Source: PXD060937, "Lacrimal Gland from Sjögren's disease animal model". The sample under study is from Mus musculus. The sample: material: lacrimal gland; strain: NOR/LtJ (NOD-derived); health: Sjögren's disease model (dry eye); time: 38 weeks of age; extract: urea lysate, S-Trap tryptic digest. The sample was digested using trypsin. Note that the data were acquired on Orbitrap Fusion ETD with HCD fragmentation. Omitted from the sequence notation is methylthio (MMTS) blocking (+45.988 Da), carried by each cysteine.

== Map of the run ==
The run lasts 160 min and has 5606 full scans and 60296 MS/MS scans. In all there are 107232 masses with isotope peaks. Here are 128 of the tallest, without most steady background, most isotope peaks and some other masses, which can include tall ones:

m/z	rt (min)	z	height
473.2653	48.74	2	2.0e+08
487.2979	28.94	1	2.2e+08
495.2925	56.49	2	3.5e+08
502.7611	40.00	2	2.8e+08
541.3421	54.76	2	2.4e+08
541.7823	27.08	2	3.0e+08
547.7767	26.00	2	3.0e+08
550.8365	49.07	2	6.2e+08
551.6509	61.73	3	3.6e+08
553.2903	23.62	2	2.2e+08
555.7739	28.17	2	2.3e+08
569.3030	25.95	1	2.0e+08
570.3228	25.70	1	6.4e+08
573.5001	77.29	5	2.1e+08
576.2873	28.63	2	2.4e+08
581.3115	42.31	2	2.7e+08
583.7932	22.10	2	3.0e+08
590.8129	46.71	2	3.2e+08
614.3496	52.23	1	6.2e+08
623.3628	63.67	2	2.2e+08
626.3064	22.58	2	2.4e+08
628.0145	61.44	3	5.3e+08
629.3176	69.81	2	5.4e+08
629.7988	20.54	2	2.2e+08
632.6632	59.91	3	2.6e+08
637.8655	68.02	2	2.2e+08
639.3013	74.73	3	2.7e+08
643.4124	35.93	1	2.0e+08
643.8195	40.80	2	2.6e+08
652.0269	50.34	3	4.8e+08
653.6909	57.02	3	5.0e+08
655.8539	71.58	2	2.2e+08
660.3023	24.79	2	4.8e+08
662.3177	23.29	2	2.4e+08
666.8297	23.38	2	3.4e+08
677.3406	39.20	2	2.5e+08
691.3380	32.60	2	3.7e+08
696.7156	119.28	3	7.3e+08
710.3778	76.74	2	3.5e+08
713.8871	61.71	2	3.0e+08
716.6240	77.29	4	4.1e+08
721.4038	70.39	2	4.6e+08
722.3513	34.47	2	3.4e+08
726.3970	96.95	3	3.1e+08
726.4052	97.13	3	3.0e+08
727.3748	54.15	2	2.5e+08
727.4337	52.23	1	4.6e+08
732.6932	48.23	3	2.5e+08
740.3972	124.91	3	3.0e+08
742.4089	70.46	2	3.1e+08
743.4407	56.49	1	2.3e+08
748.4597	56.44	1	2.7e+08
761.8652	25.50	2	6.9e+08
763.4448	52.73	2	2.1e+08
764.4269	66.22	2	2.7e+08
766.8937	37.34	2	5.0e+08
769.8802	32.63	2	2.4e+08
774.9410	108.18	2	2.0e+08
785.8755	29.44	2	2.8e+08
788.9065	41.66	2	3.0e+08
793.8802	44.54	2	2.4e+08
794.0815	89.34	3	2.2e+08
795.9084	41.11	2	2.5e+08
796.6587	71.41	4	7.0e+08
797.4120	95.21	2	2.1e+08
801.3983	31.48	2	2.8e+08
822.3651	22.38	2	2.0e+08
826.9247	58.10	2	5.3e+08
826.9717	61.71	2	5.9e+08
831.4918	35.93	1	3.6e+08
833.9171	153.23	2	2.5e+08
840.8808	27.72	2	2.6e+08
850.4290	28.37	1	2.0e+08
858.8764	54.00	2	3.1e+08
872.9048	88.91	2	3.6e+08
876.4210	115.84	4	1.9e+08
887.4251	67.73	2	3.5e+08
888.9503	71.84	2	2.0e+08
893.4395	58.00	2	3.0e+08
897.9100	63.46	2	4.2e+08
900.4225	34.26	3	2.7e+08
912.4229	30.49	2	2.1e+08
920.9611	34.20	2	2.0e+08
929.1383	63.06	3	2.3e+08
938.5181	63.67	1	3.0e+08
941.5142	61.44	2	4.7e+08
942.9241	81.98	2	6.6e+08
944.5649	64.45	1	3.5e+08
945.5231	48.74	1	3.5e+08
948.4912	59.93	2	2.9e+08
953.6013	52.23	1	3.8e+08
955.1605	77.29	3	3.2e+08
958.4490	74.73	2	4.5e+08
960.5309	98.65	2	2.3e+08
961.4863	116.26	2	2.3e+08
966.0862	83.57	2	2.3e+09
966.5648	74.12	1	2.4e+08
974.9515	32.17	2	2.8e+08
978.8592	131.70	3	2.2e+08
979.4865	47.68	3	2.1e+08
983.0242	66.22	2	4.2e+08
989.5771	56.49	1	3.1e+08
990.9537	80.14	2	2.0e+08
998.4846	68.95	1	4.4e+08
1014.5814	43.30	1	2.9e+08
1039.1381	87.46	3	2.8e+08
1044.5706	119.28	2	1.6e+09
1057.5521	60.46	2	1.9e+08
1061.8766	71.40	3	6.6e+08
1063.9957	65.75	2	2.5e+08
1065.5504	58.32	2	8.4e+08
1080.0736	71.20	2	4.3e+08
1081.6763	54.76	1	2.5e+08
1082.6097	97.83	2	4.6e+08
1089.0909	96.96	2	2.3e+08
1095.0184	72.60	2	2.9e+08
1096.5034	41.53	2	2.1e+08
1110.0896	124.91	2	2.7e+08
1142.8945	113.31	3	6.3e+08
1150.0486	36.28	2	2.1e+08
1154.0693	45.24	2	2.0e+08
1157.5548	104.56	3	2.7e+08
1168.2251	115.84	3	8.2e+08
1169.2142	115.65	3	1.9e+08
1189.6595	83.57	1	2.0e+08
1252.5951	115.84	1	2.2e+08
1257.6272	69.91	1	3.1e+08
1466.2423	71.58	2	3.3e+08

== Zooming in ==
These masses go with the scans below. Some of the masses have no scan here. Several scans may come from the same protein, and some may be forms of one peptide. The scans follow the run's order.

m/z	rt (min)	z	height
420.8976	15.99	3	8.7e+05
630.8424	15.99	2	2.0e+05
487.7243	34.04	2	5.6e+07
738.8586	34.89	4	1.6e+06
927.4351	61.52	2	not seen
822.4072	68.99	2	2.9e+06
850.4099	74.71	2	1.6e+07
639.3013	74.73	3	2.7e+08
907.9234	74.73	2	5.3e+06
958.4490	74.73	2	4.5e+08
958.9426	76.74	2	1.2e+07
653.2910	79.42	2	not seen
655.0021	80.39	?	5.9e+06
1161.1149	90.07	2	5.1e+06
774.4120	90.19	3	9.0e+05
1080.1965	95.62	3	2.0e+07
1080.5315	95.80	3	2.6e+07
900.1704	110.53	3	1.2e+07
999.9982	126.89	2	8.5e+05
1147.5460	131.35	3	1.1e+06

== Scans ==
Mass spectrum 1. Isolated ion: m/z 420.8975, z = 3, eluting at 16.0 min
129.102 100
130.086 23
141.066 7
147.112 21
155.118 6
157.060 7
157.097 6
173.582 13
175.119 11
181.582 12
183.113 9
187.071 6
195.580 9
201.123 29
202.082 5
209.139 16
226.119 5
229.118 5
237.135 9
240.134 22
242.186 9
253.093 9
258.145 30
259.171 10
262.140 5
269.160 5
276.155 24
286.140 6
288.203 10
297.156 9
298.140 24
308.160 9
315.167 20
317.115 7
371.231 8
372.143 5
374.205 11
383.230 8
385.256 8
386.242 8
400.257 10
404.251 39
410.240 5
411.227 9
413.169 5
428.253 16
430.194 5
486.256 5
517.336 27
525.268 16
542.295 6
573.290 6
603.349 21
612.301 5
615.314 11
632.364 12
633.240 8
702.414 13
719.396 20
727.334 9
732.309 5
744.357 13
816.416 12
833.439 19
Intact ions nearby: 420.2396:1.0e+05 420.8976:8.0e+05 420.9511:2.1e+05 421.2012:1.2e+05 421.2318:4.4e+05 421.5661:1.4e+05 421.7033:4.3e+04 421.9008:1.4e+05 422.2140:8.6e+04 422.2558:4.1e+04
Candidate peptides:
* KADLNSDIKEK, 99%
Peak annotations: 147.112 [y1], 276.155 [y2], 404.251 [y3], 517.336 [y4], 259.171 [y4^2], 632.364 [y5], 719.396 [y6], 833.439 [y7], 315.167 [b3], 428.253 [b4], 542.295 [b5], 744.357 [b7], 129.102 [y1-H2O], 130.086 [y1-NH3], 258.145 [y2-H2O], 386.242 [y3-H2O], 816.416 [y7-NH3], 183.113 [b2-NH3], 297.156 [b3-H2O], 298.140 [b3-NH3], 410.240 [b4-H2O], 411.227 [b4-NH3], 525.268 [b5-NH3], 612.301 [b6-NH3], 727.334 [b7-NH3], 400.257 [a4], 187.071 [int(AD)], 201.123 [int(DL-CO)], 202.082 [int(NS)], 229.118 [int(DL)], 242.186 [int(IK)], 371.231 [int(IKE)], 430.194 [int(DLNS)], 486.256 [int(DIKE)]

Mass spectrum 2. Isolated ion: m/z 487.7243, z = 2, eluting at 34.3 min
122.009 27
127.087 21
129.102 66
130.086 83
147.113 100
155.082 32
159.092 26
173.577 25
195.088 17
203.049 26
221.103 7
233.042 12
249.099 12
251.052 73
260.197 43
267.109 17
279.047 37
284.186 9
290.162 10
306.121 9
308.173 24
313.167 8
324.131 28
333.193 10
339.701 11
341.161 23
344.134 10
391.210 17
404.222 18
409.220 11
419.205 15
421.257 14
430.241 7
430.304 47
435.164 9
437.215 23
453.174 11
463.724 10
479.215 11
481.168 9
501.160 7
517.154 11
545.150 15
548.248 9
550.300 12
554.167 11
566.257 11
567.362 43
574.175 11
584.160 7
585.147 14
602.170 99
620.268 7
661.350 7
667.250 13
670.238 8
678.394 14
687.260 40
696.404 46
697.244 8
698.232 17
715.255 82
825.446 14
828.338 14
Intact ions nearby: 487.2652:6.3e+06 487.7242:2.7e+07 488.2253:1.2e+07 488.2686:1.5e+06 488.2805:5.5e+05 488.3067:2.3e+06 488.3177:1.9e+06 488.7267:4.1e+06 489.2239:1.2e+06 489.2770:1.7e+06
Candidate peptides:
* CEEHGIIK, 99%
Peak annotations: 147.113 [y1], 260.197 [y2], 430.304 [y4], 567.362 [y5], 284.186 [y5^2], 696.404 [y6], 825.446 [y7], 279.047 [b2], 545.150 [b4], 602.170 [b5], 715.255 [b6], 828.338 [b7], 129.102 [y1-H2O], 130.086 [y1-NH3], 678.394 [y6-H2O], 339.701 [y6-H2O^2], 404.222 [y7-H2O^2], 584.160 [b5-H2O], 697.244 [b6-H2O], 122.009 [a1], 251.052 [a2], 517.154 [a4], 574.175 [a5], 687.260 [a6], 479.215 [parent-NH3^2], 195.088 [int(HG)], 249.099 [int(EH-H2O)], 267.109 [int(EH)], 306.121 [int(EHG-H2O)], 308.173 [int(HGI)], 324.131 [int(EHG)], 421.257 [int(HGII)], 437.215 [int(EHGI)], 453.174 [int(EEHG)]

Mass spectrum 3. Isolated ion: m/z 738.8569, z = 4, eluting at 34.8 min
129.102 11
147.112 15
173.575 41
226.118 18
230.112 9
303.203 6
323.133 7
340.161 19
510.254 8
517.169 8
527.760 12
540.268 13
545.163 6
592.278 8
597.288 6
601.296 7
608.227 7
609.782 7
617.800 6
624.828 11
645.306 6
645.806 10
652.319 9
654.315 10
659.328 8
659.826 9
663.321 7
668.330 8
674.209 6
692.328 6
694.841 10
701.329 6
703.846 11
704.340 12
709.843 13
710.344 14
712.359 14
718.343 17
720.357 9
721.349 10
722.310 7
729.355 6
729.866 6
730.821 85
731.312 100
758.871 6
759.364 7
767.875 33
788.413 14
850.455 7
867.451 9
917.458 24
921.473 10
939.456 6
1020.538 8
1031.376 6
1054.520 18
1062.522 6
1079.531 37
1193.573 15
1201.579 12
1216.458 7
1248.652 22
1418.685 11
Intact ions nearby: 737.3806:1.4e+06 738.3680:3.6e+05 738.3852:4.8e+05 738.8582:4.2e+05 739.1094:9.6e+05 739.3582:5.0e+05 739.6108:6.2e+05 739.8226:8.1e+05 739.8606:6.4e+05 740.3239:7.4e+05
Candidate peptides:
* VPGNFHVSTHSATAQPQNPDMTHTIHK, 90%
Peak annotations: 147.112 [y1], 867.451 [y7], 1079.531 [y9], 540.268 [y9^2], 1193.573 [y10], 597.288 [y10^2], 1418.685 [y12], 709.843 [y12^2], 652.319 [b6], 939.456 [b9], 617.800 [b12^2], 668.330 [b13^2], 703.846 [b14^2], 767.875 [b15^2], 129.102 [y1-H2O], 701.329 [y12-NH3^2], 659.328 [b13-H2O^2], 694.841 [b14-H2O^2], 758.871 [b15-H2O^2], 759.364 [b15-NH3^2], 340.161 [int(PQN)], 659.826 [b13-H2O^2+i], 710.344 [y12^2+i]

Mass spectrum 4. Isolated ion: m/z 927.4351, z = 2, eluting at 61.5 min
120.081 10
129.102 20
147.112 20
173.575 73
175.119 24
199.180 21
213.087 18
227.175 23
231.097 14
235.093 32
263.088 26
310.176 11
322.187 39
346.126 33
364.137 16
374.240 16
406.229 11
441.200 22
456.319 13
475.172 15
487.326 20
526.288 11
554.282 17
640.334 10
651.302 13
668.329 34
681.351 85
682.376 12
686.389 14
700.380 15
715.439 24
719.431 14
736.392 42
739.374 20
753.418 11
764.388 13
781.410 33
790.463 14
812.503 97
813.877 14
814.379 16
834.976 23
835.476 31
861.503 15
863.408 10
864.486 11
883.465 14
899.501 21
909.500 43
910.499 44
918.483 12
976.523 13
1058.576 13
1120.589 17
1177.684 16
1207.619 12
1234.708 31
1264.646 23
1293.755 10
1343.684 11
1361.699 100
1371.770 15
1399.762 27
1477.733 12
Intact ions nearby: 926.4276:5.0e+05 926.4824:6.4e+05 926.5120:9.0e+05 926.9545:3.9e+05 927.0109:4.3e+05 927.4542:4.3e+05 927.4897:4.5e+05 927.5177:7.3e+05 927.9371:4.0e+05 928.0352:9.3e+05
Candidate peptides:
* CLTEPGSGSDAASLLTSAK, 99%
Peak annotations: 147.112 [y1], 406.229 [y4], 719.431 [y7], 790.463 [y8], 861.503 [y9], 976.523 [y10], 1120.589 [y12], 1207.619 [y13], 1264.646 [y14], 1361.699 [y15], 681.351 [y15^2], 263.088 [b2], 364.137 [b3], 129.102 [y1-H2O], 1343.684 [y15-H2O], 346.126 [b3-H2O], 475.172 [b4-H2O], 235.093 [a2]

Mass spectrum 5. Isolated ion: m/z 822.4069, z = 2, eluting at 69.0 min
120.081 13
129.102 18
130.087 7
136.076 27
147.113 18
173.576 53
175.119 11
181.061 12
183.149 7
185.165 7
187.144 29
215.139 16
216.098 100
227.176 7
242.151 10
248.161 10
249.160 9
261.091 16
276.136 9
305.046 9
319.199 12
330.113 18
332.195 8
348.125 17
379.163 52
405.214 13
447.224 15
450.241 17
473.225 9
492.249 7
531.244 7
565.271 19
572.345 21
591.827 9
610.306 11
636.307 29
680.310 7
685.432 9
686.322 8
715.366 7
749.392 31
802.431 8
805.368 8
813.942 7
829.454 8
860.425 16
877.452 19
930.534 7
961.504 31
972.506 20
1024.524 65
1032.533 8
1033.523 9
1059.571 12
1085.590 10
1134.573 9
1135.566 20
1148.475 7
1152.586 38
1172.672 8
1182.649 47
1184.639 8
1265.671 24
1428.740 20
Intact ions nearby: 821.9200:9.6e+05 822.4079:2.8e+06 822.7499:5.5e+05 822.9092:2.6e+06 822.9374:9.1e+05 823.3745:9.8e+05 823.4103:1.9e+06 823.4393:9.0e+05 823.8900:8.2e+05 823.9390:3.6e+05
Candidate peptides:
* SQYLQFQLADMATK, 99%
Peak annotations: 147.113 [y1], 248.161 [y2], 319.199 [y3], 450.241 [y4], 565.271 [y5], 636.307 [y6], 749.392 [y7], 877.452 [y8], 1024.524 [y9], 1152.586 [y10], 1265.671 [y11], 1428.740 [y12], 216.098 [b2], 379.163 [b3], 492.249 [b4], 129.102 [y1-H2O], 130.087 [y1-NH3], 860.425 [y8-NH3], 1134.573 [y10-H2O], 1135.566 [y10-NH3], 242.151 [int(LQ)], 276.136 [int(QF)], 405.214 [int(QYL)], 120.081 [Imm-F], 136.076 [Imm-Y]

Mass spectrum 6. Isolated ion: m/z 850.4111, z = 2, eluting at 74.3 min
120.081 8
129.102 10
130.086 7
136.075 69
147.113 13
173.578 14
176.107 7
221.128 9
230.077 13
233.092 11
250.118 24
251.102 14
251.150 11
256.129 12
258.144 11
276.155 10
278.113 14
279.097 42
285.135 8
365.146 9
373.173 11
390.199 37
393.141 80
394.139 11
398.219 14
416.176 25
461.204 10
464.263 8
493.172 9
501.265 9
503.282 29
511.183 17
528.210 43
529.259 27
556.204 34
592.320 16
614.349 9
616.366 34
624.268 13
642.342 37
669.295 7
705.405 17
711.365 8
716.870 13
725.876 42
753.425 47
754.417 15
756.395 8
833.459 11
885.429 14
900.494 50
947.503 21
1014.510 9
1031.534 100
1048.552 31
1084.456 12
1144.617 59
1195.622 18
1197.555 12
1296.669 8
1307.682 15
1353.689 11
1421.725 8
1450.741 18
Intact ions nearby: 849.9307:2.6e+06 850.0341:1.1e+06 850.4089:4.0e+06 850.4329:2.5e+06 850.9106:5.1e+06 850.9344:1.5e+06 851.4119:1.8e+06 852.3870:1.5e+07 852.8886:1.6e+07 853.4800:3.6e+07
Candidate peptides:
* YDNYIMFHLINEK, 99%
Peak annotations: 147.113 [y1], 276.155 [y2], 390.199 [y3], 503.282 [y4], 616.366 [y5], 753.425 [y6], 900.494 [y7], 1031.534 [y8], 1144.617 [y9], 1307.682 [y10], 1421.725 [y11], 711.365 [y11^2], 279.097 [b2], 393.141 [b3], 556.204 [b4], 669.295 [b5], 1084.456 [b8], 129.102 [y1-H2O], 130.086 [y1-NH3], 258.144 [y2-H2O], 373.173 [y3-NH3], 1014.510 [y8-NH3], 251.102 [a2], 365.146 [a3], 528.210 [a4], 230.077 [int(DN)], 250.118 [int(NY-CO)], 251.150 [int(HL)], 278.113 [int(NY)], 285.135 [int(FH)], 398.219 [int(FHL)], 416.176 [int(MFH)], 529.259 [int(IMFH)], 120.081 [Imm-F], 136.075 [Imm-Y]

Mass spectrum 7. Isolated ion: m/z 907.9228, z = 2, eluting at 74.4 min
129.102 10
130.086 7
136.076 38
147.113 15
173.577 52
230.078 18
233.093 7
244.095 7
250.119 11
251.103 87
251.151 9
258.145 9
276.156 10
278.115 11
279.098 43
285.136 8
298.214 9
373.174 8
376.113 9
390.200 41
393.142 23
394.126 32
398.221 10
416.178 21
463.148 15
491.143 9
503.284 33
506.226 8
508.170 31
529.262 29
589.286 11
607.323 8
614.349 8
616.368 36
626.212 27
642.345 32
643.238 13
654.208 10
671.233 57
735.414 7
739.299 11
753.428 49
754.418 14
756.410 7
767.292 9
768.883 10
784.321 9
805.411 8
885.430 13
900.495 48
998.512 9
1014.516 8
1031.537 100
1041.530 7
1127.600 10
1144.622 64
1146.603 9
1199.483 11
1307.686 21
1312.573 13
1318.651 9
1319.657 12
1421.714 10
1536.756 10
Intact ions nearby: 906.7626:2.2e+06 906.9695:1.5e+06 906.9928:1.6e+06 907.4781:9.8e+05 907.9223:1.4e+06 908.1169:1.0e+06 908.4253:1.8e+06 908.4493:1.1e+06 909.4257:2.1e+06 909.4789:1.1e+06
Relative to scan 6, this peptide measures about 115.02 Da heavier. The two peak together, so the shorter may have broken off the longer in the ion source. Recurring here: that scan's y3, y4, y5, y6, y7, y8, y9 and y10. Moved by the same mass: that scan's b2 to 394.126 (b3 here), b3 to 508.170 (b4 here), b4 to 671.233 (b5 here), b5 to 784.321 (b6 here), b8 to 1199.483 (b9 here).
Candidate peptides:
* DYDNYIMFHLINEK, 99%
Peak annotations: 147.113 [y1], 276.156 [y2], 390.200 [y3], 503.284 [y4], 616.368 [y5], 753.428 [y6], 900.495 [y7], 1031.537 [y8], 1144.622 [y9], 1307.686 [y10], 1536.756 [y12], 768.883 [y12^2], 279.098 [b2], 394.126 [b3], 508.170 [b4], 671.233 [b5], 784.321 [b6], 1199.483 [b9], 1312.573 [b10], 129.102 [y1-H2O], 130.086 [y1-NH3], 258.145 [y2-H2O], 373.174 [y3-NH3], 735.414 [y6-H2O], 1014.516 [y8-NH3], 1127.600 [y9-NH3], 376.113 [b3-H2O], 491.143 [b4-NH3], 654.208 [b5-NH3], 767.292 [b6-NH3], 251.103 [a2], 643.238 [a5], 230.078 [int(DN)], 244.095 [int(NE)], 250.119 [int(NY-CO)], 251.151 [int(HL)], 278.115 [int(NY)], 285.136 [int(FH)], 393.142 [int(YDN)], 398.221 [int(FHL)], 416.178 [int(MFH)], 506.226 [int(DNYI)], 529.262 [int(IMFH)], 136.076 [Imm-Y]

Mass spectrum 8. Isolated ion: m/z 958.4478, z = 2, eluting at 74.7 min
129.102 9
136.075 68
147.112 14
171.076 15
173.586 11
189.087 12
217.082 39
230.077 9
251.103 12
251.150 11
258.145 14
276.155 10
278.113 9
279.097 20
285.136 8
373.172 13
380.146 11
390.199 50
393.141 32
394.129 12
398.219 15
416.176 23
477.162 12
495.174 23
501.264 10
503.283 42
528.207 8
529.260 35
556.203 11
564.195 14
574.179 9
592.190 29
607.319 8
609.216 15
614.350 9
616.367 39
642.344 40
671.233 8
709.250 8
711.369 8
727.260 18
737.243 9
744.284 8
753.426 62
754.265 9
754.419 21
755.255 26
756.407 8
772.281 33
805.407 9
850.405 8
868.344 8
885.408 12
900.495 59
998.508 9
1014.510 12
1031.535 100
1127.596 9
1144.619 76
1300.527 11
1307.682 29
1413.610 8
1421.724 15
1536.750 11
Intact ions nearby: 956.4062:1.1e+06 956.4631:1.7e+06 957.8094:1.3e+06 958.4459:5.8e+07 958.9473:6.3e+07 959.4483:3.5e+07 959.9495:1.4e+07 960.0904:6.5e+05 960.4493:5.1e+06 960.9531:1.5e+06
Compared with scan 7, the neutral mass is about 101.05 Da heavier. The two peak together, so the shorter may have broken off the longer in the ion source. Recurring here: that scan's y4, y5, y6, y7, y8, y9, y10 and y12. Moved by the same mass: scan 7's b2 to 380.146 (b3 here), b3 to 495.174 (b4 here), b4 to 609.216 (b5 here), b5 to 772.281 (b6 here), b9 to 1300.527 (b10 here).
Candidate peptides:
* TDYDNYIMFHLINEK, 99%
Peak annotations: 147.112 [y1], 276.155 [y2], 390.199 [y3], 503.283 [y4], 616.367 [y5], 753.426 [y6], 900.495 [y7], 1031.535 [y8], 1144.619 [y9], 1307.682 [y10], 1421.724 [y11], 711.369 [y11^2], 1536.750 [y12], 850.405 [y13^2], 217.082 [b2], 380.146 [b3], 495.174 [b4], 609.216 [b5], 772.281 [b6], 1300.527 [b10], 1413.610 [b11], 129.102 [y1-H2O], 258.145 [y2-H2O], 373.172 [y3-NH3], 1014.510 [y8-NH3], 1127.596 [y9-NH3], 477.162 [b4-H2O], 592.190 [b5-NH3], 754.265 [b6-H2O], 755.255 [b6-NH3], 868.344 [b7-NH3], 189.087 [a2], 744.284 [a6], 230.077 [int(DN)], 251.103 [int(DY-CO)], 251.150 [int(HL)], 278.113 [int(NY)], 279.097 [int(DY)], 285.136 [int(FH)], 393.141 [int(YDN)], 398.219 [int(FHL)], 416.176 [int(MFH)], 529.260 [int(IMFH)], 556.203 [int(YDNY)], 136.075 [Imm-Y]

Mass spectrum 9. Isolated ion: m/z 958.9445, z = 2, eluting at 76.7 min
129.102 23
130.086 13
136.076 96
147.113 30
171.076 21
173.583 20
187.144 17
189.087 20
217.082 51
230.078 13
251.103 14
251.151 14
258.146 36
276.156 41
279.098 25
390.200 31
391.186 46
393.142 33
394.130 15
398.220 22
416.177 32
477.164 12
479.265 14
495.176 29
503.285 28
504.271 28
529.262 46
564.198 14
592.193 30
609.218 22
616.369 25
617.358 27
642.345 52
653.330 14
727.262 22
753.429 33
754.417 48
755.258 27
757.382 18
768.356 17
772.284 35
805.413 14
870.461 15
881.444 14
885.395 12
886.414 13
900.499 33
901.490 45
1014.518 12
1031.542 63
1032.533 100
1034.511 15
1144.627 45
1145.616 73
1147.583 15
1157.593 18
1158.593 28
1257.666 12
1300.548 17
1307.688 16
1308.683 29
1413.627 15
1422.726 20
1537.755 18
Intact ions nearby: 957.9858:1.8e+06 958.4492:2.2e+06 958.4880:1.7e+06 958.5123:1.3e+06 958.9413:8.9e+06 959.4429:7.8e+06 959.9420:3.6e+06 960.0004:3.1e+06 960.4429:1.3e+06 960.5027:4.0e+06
Compared with scan 8, this peptide measures about 0.99 Da heavier. Recurring here: scan 8's b2, b4, b5, b6, b10, b11, y1 and y2. Shifted by that mass: that scan's y3 to 391.186, y4 to 504.271, y5 to 617.358, y6 to 754.417, y7 to 901.490.
Candidate peptides:
* TDYDNYIMFHLIN(deam)EK, 90%
Peak annotations: 147.113 [y1], 276.156 [y2], 391.186 [y3], 504.271 [y4], 617.358 [y5], 754.417 [y6], 901.490 [y7], 1032.533 [y8], 1145.616 [y9], 1308.683 [y10], 1422.726 [y11], 1537.755 [y12], 217.082 [b2], 495.176 [b4], 609.218 [b5], 772.284 [b6], 1300.548 [b10], 1413.627 [b11], 129.102 [y1-H2O], 130.086 [y1-NH3], 258.146 [y2-H2O], 1014.518 [y8-H2O], 477.164 [b4-H2O], 592.193 [b5-NH3], 755.258 [b6-NH3], 189.087 [a2], 230.078 [int(DN)], 251.103 [int(DY-CO)], 251.151 [int(HL)], 279.098 [int(DY)], 393.142 [int(YDN)], 394.130 [int(DYD)], 398.220 [int(FHL)], 416.177 [int(MFH)], 479.265 [int(HLIN(deam))], 529.262 [int(IMFH)], 136.076 [Imm-Y]

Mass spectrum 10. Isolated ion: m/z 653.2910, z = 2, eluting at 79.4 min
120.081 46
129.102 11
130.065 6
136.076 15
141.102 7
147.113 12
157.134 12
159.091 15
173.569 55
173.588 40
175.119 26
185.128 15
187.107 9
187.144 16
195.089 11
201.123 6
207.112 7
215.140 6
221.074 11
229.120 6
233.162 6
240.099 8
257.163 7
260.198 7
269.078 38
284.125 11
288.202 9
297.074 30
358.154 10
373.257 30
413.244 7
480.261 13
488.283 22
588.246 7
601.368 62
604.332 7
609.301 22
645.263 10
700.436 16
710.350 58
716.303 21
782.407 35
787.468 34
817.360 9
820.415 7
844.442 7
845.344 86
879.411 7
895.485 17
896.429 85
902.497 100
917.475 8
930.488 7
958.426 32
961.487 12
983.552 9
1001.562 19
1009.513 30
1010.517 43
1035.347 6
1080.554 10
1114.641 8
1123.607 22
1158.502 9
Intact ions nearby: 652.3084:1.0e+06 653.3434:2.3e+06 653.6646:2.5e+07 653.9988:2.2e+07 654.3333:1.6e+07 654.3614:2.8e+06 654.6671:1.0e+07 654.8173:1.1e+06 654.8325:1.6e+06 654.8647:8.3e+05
Candidate peptides:
* FCIWTESAFR, 99%
Peak annotations: 175.119 [y1], 480.261 [y4], 609.301 [y5], 710.350 [y6], 896.429 [y7], 1009.513 [y8], 1158.502 [y9], 297.074 [b2], 269.078 [a2], 120.081 [Imm-F], 159.091 [Imm-W]
Likely interfering peptide: GHYTEGAELVDSVLDVVR, 3+, precursor 653.67. Ions: 195.089 [b2], 358.154 [b3], 373.257 [y3], 488.283 [y4], 588.246 [b5], 601.368 [y5], 645.263 [b6], 700.436 [y6], 716.303 [b7], 787.468 [y7], 845.344 [b8], 902.497 [y8], 958.426 [b9], 1001.562 [y9]

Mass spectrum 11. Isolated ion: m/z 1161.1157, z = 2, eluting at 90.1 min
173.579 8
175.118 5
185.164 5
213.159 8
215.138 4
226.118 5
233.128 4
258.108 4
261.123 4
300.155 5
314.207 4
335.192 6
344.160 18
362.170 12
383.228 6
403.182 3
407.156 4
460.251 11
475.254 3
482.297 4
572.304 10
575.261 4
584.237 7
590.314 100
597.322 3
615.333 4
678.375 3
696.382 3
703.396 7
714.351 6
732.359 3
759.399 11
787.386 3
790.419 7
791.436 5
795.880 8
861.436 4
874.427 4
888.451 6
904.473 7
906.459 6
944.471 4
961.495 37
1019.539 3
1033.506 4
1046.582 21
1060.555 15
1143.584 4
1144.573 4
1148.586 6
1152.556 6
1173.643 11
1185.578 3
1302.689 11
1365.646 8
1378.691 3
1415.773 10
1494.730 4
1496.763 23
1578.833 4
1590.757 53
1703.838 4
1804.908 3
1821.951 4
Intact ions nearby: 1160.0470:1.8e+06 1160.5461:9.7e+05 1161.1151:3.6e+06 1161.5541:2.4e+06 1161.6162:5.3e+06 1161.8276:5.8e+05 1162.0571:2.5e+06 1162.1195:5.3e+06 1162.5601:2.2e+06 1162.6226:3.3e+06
Candidate peptides:
* VLTSVDQYLELVGNSLPGTTSK, 99%
Peak annotations: 335.192 [y3], 590.314 [y6], 703.396 [y7], 904.473 [y9], 961.495 [y10], 1060.555 [y11], 1173.643 [y12], 1302.689 [y13], 1415.773 [y14], 1578.833 [y15], 213.159 [b2], 314.207 [b3], 615.333 [b6], 906.459 [b8], 1019.539 [b9], 1148.586 [b10], 475.254 [y5-H2O], 572.304 [y6-H2O], 944.471 [y10-NH3], 1804.908 [y17-NH3], 383.228 [b4-H2O], 482.297 [b5-H2O], 597.322 [b6-H2O], 888.451 [b8-H2O], 185.164 [a2], 215.138 [int(LT)], 403.182 [int(TSVD)], 407.156 [int(DQY)]
Likely interfering peptide: QEPYTLPQGFTWDALDLGDR, 2+, precursor 1161.55. Ions: 175.118 [y1], 258.108 [b2], 460.251 [y4], 732.359 [b6], 759.399 [y7], 874.427 [y8], 1365.646 [y12], 1590.757 [y14], 1703.838 [y15]

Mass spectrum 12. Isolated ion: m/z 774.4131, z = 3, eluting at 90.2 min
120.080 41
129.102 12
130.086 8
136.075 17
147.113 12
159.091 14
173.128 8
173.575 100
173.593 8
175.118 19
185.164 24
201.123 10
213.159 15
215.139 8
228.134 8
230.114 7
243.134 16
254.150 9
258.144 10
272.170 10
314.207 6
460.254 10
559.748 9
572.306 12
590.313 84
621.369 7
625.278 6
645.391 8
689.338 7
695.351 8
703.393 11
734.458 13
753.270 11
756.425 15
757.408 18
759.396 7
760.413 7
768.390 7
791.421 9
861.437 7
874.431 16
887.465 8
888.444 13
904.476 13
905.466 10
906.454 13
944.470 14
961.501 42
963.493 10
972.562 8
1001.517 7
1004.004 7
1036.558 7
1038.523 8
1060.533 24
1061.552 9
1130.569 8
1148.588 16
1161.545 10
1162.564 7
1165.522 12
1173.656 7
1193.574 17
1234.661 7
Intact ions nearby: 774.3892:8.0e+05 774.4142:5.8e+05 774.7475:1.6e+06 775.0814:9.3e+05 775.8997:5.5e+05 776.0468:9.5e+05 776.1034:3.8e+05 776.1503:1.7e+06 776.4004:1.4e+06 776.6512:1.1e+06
Same neutral mass as scan 11, in a different charge state and at about the same time. Shared peaks include that scan's b3, b8, b10, y6, y7, y9, y10 and y12.
Candidate peptides:
* VLTSVDQYLELVGNSLPGTTSK, 90%
Peak annotations: 147.113 [y1], 590.313 [y6], 703.393 [y7], 904.476 [y9], 961.501 [y10], 1173.656 [y12], 213.159 [b2], 314.207 [b3], 906.454 [b8], 1148.588 [b10], 129.102 [y1-H2O], 130.086 [y1-NH3], 572.306 [y6-H2O], 944.470 [y10-NH3], 888.444 [b8-H2O], 1001.517 [b9-H2O], 1130.569 [b10-H2O], 185.164 [a2], 136.075 [Imm-Y]

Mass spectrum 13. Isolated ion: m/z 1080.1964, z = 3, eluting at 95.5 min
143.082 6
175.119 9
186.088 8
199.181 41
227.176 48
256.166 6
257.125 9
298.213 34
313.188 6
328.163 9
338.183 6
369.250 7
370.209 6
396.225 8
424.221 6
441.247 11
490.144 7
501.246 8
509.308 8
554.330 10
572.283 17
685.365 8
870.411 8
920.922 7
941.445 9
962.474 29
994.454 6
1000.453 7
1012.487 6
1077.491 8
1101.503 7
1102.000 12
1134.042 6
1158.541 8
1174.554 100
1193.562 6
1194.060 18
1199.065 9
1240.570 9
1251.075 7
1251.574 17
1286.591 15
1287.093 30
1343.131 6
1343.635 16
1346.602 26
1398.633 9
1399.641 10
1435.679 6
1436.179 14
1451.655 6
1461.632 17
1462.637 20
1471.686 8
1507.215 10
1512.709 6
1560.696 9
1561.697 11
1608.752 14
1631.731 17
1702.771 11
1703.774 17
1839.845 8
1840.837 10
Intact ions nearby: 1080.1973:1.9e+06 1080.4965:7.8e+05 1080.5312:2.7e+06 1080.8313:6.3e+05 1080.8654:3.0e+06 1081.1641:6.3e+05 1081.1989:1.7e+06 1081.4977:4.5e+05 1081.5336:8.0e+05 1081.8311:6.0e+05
Candidate peptides:
* LLAAGQLADALSQFHAAVDGDPDNYIAYYR, 99%
Peak annotations: 175.119 [y1], 338.183 [y2], 501.246 [y3], 572.283 [y4], 685.365 [y5], 962.474 [y7], 1077.491 [y8], 1174.554 [y9], 1346.602 [y11], 1461.632 [y12], 1560.696 [y13], 1631.731 [y14], 1702.771 [y15], 1839.845 [y16], 1101.503 [y19^2], 1193.562 [y21^2], 1251.075 [y22^2], 1286.591 [y23^2], 1343.131 [y24^2], 1435.679 [y26^2], 227.176 [b2], 298.213 [b3], 369.250 [b4], 554.330 [b6], 199.181 [a2], 143.082 [int(AA)], 186.088 [int(GQ)], 256.166 [int(LAA)], 257.125 [int(AGQ)], 313.188 [int(QLA)], 328.163 [int(AAGQ)], 370.209 [int(AGQL)], 1102.000 [y19^2+i], 1251.574 [y22^2+i], 1287.093 [y23^2+i], 1343.635 [y24^2+i], 1436.179 [y26^2+i], 1462.637 [y12+i], 1561.697 [y13+i], 1703.774 [y15+i], 1840.837 [y16+i]

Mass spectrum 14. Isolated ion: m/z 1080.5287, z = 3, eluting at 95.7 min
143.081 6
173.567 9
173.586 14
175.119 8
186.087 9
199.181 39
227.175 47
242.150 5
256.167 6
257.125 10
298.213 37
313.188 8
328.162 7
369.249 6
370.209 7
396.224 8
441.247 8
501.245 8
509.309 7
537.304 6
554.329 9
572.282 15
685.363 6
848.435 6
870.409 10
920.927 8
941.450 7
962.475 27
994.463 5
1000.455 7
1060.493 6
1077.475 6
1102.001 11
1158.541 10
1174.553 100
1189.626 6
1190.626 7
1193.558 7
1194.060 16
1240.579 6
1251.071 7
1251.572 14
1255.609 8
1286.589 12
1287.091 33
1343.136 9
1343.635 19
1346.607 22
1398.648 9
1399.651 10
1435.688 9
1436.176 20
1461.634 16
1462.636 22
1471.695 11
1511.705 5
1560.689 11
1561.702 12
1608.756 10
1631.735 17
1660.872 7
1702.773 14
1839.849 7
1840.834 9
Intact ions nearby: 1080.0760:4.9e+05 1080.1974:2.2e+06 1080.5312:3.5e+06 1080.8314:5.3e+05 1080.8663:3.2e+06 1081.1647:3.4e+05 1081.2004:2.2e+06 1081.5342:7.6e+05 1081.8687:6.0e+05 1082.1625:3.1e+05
Relative to scan 13, this peptide measures about 1.00 Da heavier. Recurring here: scan 13's y7, y9, y11, y12, y13, y14, y15 and y16. Shifted by that mass, divided by the ion's charge: that scan's y19^2 to 1102.001, y21^2 to 1194.060, y22^2 to 1251.572, y23^2 to 1287.091, y24^2 to 1343.635.
Candidate peptides:
* LLAAGQLADALSQ(deam)FHAAVDGDPDNYIAYYR, 75%
Peak annotations: 175.119 [y1], 501.245 [y3], 572.282 [y4], 685.363 [y5], 848.435 [y6], 962.475 [y7], 1174.553 [y9], 1346.607 [y11], 1461.634 [y12], 1560.689 [y13], 1631.735 [y14], 1702.773 [y15], 1839.849 [y16], 1102.001 [y19^2], 1158.541 [y20^2], 1194.060 [y21^2], 1251.572 [y22^2], 1287.091 [y23^2], 1343.635 [y24^2], 1436.176 [y26^2], 1471.695 [y27^2], 227.175 [b2], 298.213 [b3], 369.249 [b4], 554.329 [b6], 1060.493 [y8-NH3], 1398.648 [y25-H2O^2], 537.304 [b6-NH3], 199.181 [a2], 143.081 [int(AA)], 186.087 [int(GQ)], 242.150 [int(QL)], 256.167 [int(LAA)], 257.125 [int(AGQ)], 313.188 [int(QLA)], 328.162 [int(AAGQ)], 370.209 [int(AGQL)], 1462.636 [y12+i], 1561.702 [y13+i]

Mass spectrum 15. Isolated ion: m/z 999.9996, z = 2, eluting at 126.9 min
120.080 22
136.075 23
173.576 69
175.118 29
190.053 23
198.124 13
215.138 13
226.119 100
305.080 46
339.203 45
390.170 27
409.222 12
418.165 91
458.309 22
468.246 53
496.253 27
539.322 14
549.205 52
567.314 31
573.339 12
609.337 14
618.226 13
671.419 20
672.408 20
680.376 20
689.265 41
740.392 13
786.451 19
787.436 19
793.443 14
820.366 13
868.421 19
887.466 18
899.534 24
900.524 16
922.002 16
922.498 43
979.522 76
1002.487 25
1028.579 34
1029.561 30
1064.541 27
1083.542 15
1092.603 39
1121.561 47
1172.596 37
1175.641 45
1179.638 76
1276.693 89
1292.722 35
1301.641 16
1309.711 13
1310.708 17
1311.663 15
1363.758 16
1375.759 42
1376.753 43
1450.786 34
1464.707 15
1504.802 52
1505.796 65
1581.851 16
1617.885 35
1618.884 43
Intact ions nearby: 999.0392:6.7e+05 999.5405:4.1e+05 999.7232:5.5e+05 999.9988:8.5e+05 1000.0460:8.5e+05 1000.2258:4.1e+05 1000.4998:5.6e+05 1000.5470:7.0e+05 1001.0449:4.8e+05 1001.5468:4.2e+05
Candidate peptides:
* (ac)-M(ox)DLMSALSLGELALSFSR, 99%
Peak annotations: 175.118 [y1], 409.222 [y3], 496.253 [y4], 609.337 [y5], 680.376 [y6], 922.498 [y8], 979.522 [y9], 1092.603 [y10], 1179.638 [y11], 1292.722 [y12], 1363.758 [y13], 1450.786 [y14], 1581.851 [y15], 190.053 [b1], 305.080 [b2], 418.165 [b3], 549.205 [b4], 820.366 [b7], 618.226 [b5-H2O], 689.265 [b6-H2O], 390.170 [a3], 120.080 [Imm-F]
Likely interfering peptide: GVPQIEVTFEIDVNGILR, 2+, precursor 1000.04. Ions: 458.309 [y4], 671.419 [y6], 786.451 [y7], 899.534 [y8], 1028.579 [y9], 1175.641 [y10], 1276.693 [y11], 1375.759 [y12], 1504.802 [y13], 1617.885 [y14]

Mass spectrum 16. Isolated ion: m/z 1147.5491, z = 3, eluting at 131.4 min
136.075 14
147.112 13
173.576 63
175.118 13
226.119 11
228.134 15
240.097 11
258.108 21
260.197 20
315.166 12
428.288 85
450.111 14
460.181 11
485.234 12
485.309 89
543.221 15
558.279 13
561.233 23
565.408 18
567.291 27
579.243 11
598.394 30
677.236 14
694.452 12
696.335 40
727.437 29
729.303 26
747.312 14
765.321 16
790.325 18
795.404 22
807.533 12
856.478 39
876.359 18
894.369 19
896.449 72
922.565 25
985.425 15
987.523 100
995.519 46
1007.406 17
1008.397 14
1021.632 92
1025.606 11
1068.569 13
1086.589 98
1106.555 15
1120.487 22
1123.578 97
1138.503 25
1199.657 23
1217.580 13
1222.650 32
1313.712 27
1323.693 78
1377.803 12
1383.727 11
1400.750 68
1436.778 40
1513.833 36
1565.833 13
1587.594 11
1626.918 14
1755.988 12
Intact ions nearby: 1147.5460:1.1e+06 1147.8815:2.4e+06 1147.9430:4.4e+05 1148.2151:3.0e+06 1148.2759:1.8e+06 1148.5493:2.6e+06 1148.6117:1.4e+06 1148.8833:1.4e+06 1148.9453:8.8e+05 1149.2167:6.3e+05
Candidate peptides:
* EQYGTWEMLCGNEVQILSNLVMEELGPALK, 99%
Peak annotations: 147.112 [y1], 260.197 [y2], 428.288 [y4], 485.309 [y5], 598.394 [y6], 727.437 [y7], 856.478 [y8], 987.523 [y9], 1086.589 [y10], 1313.712 [y12], 1400.750 [y13], 1513.833 [y14], 1626.918 [y15], 258.108 [b2], 579.243 [b5], 765.321 [b6], 894.369 [b7], 1587.594 [b13], 1068.569 [y10-H2O], 1383.727 [y13-NH3], 240.097 [b2-H2O], 460.181 [b4-H2O], 561.233 [b5-H2O], 747.312 [b6-H2O], 876.359 [b7-H2O], 1120.487 [b9-H2O], 226.119 [int(GPA)], 228.134 [int(VQ)], 315.166 [int(LSN)], 450.111 [int(CGNE)], 136.075 [Imm-Y]
Likely interfering peptide: KPLLIEIDVPSTAQENQEITVQVTVETQYR, 3+, precursor 1147.94. Ions: 175.118 [y1], 565.408 [b5], 567.291 [y4], 694.452 [b6], 696.335 [y5], 795.404 [y6], 807.533 [b7], 896.449 [y7], 922.565 [b8], 995.519 [y8], 1021.632 [b9], 1123.578 [y9], 1222.650 [y10], 1323.693 [y11], 1377.803 [b13], 1436.778 [y12]

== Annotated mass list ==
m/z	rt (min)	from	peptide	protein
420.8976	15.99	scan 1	KADLNSDIKEK	Mup4
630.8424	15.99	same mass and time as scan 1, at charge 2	KADLNSDIKEK	Mup4
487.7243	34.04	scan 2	CEEHGIIK	Mup4
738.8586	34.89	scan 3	VPGNFHVSTHSATAQPQNPDMTHTIHK	Ergic1
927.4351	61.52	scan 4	CLTEPGSGSDAASLLTSAK	Acad8
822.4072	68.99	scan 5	SQYLQFQLADMATK	Acad8
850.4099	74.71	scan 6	YDNYIMFHLINEK	Mup4
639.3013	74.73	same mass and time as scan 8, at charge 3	TDYDNYIMFHLINEK	Mup4
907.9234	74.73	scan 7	DYDNYIMFHLINEK	Mup4
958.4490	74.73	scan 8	TDYDNYIMFHLINEK	Mup4
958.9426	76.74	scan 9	TDYDNYIMFHLIN(deam)EK	Mup4
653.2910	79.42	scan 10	FCIWTESAFR	Rpl4
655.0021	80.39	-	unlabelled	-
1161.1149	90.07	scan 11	VLTSVDQYLELVGNSLPGTTSK	Niban2
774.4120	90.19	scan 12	VLTSVDQYLELVGNSLPGTTSK	Niban2
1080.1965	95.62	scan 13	LLAAGQLADALSQFHAAVDGDPDNYIAYYR	Dnajc3
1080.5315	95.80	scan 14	LLAAGQLADALSQ(deam)FHAAVDGDPDNYIAYYR (uncertain)	Dnajc3, if the peptide is right
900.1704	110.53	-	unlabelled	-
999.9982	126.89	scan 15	(ac)-M(ox)DLMSALSLGELALSFSR	Tmem38a
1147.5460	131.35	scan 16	EQYGTWEMLCGNEVQILSNLVMEELGPALK	Niban2

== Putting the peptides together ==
- Scans 1, 2, 6, 7, 8 and 9: 5 peptides of Major urinary protein 4 (Mup4, P11590). These scans cover residues 111-125, 139-149 and 154-161 of its 178 residues.
- Scans 4 and 5: 2 peptides of Isobutyryl-CoA dehydrogenase, mitochondrial (Acad8, Q9D7B6). These scans cover residues 157-175 and 310-323 of its 413 residues.
- Scans 11, 12 and 16: 2 peptides of Protein Niban 2 (Niban2, Q8R1F1). These scans cover residues 124-145 and 221-250 of its 749 residues.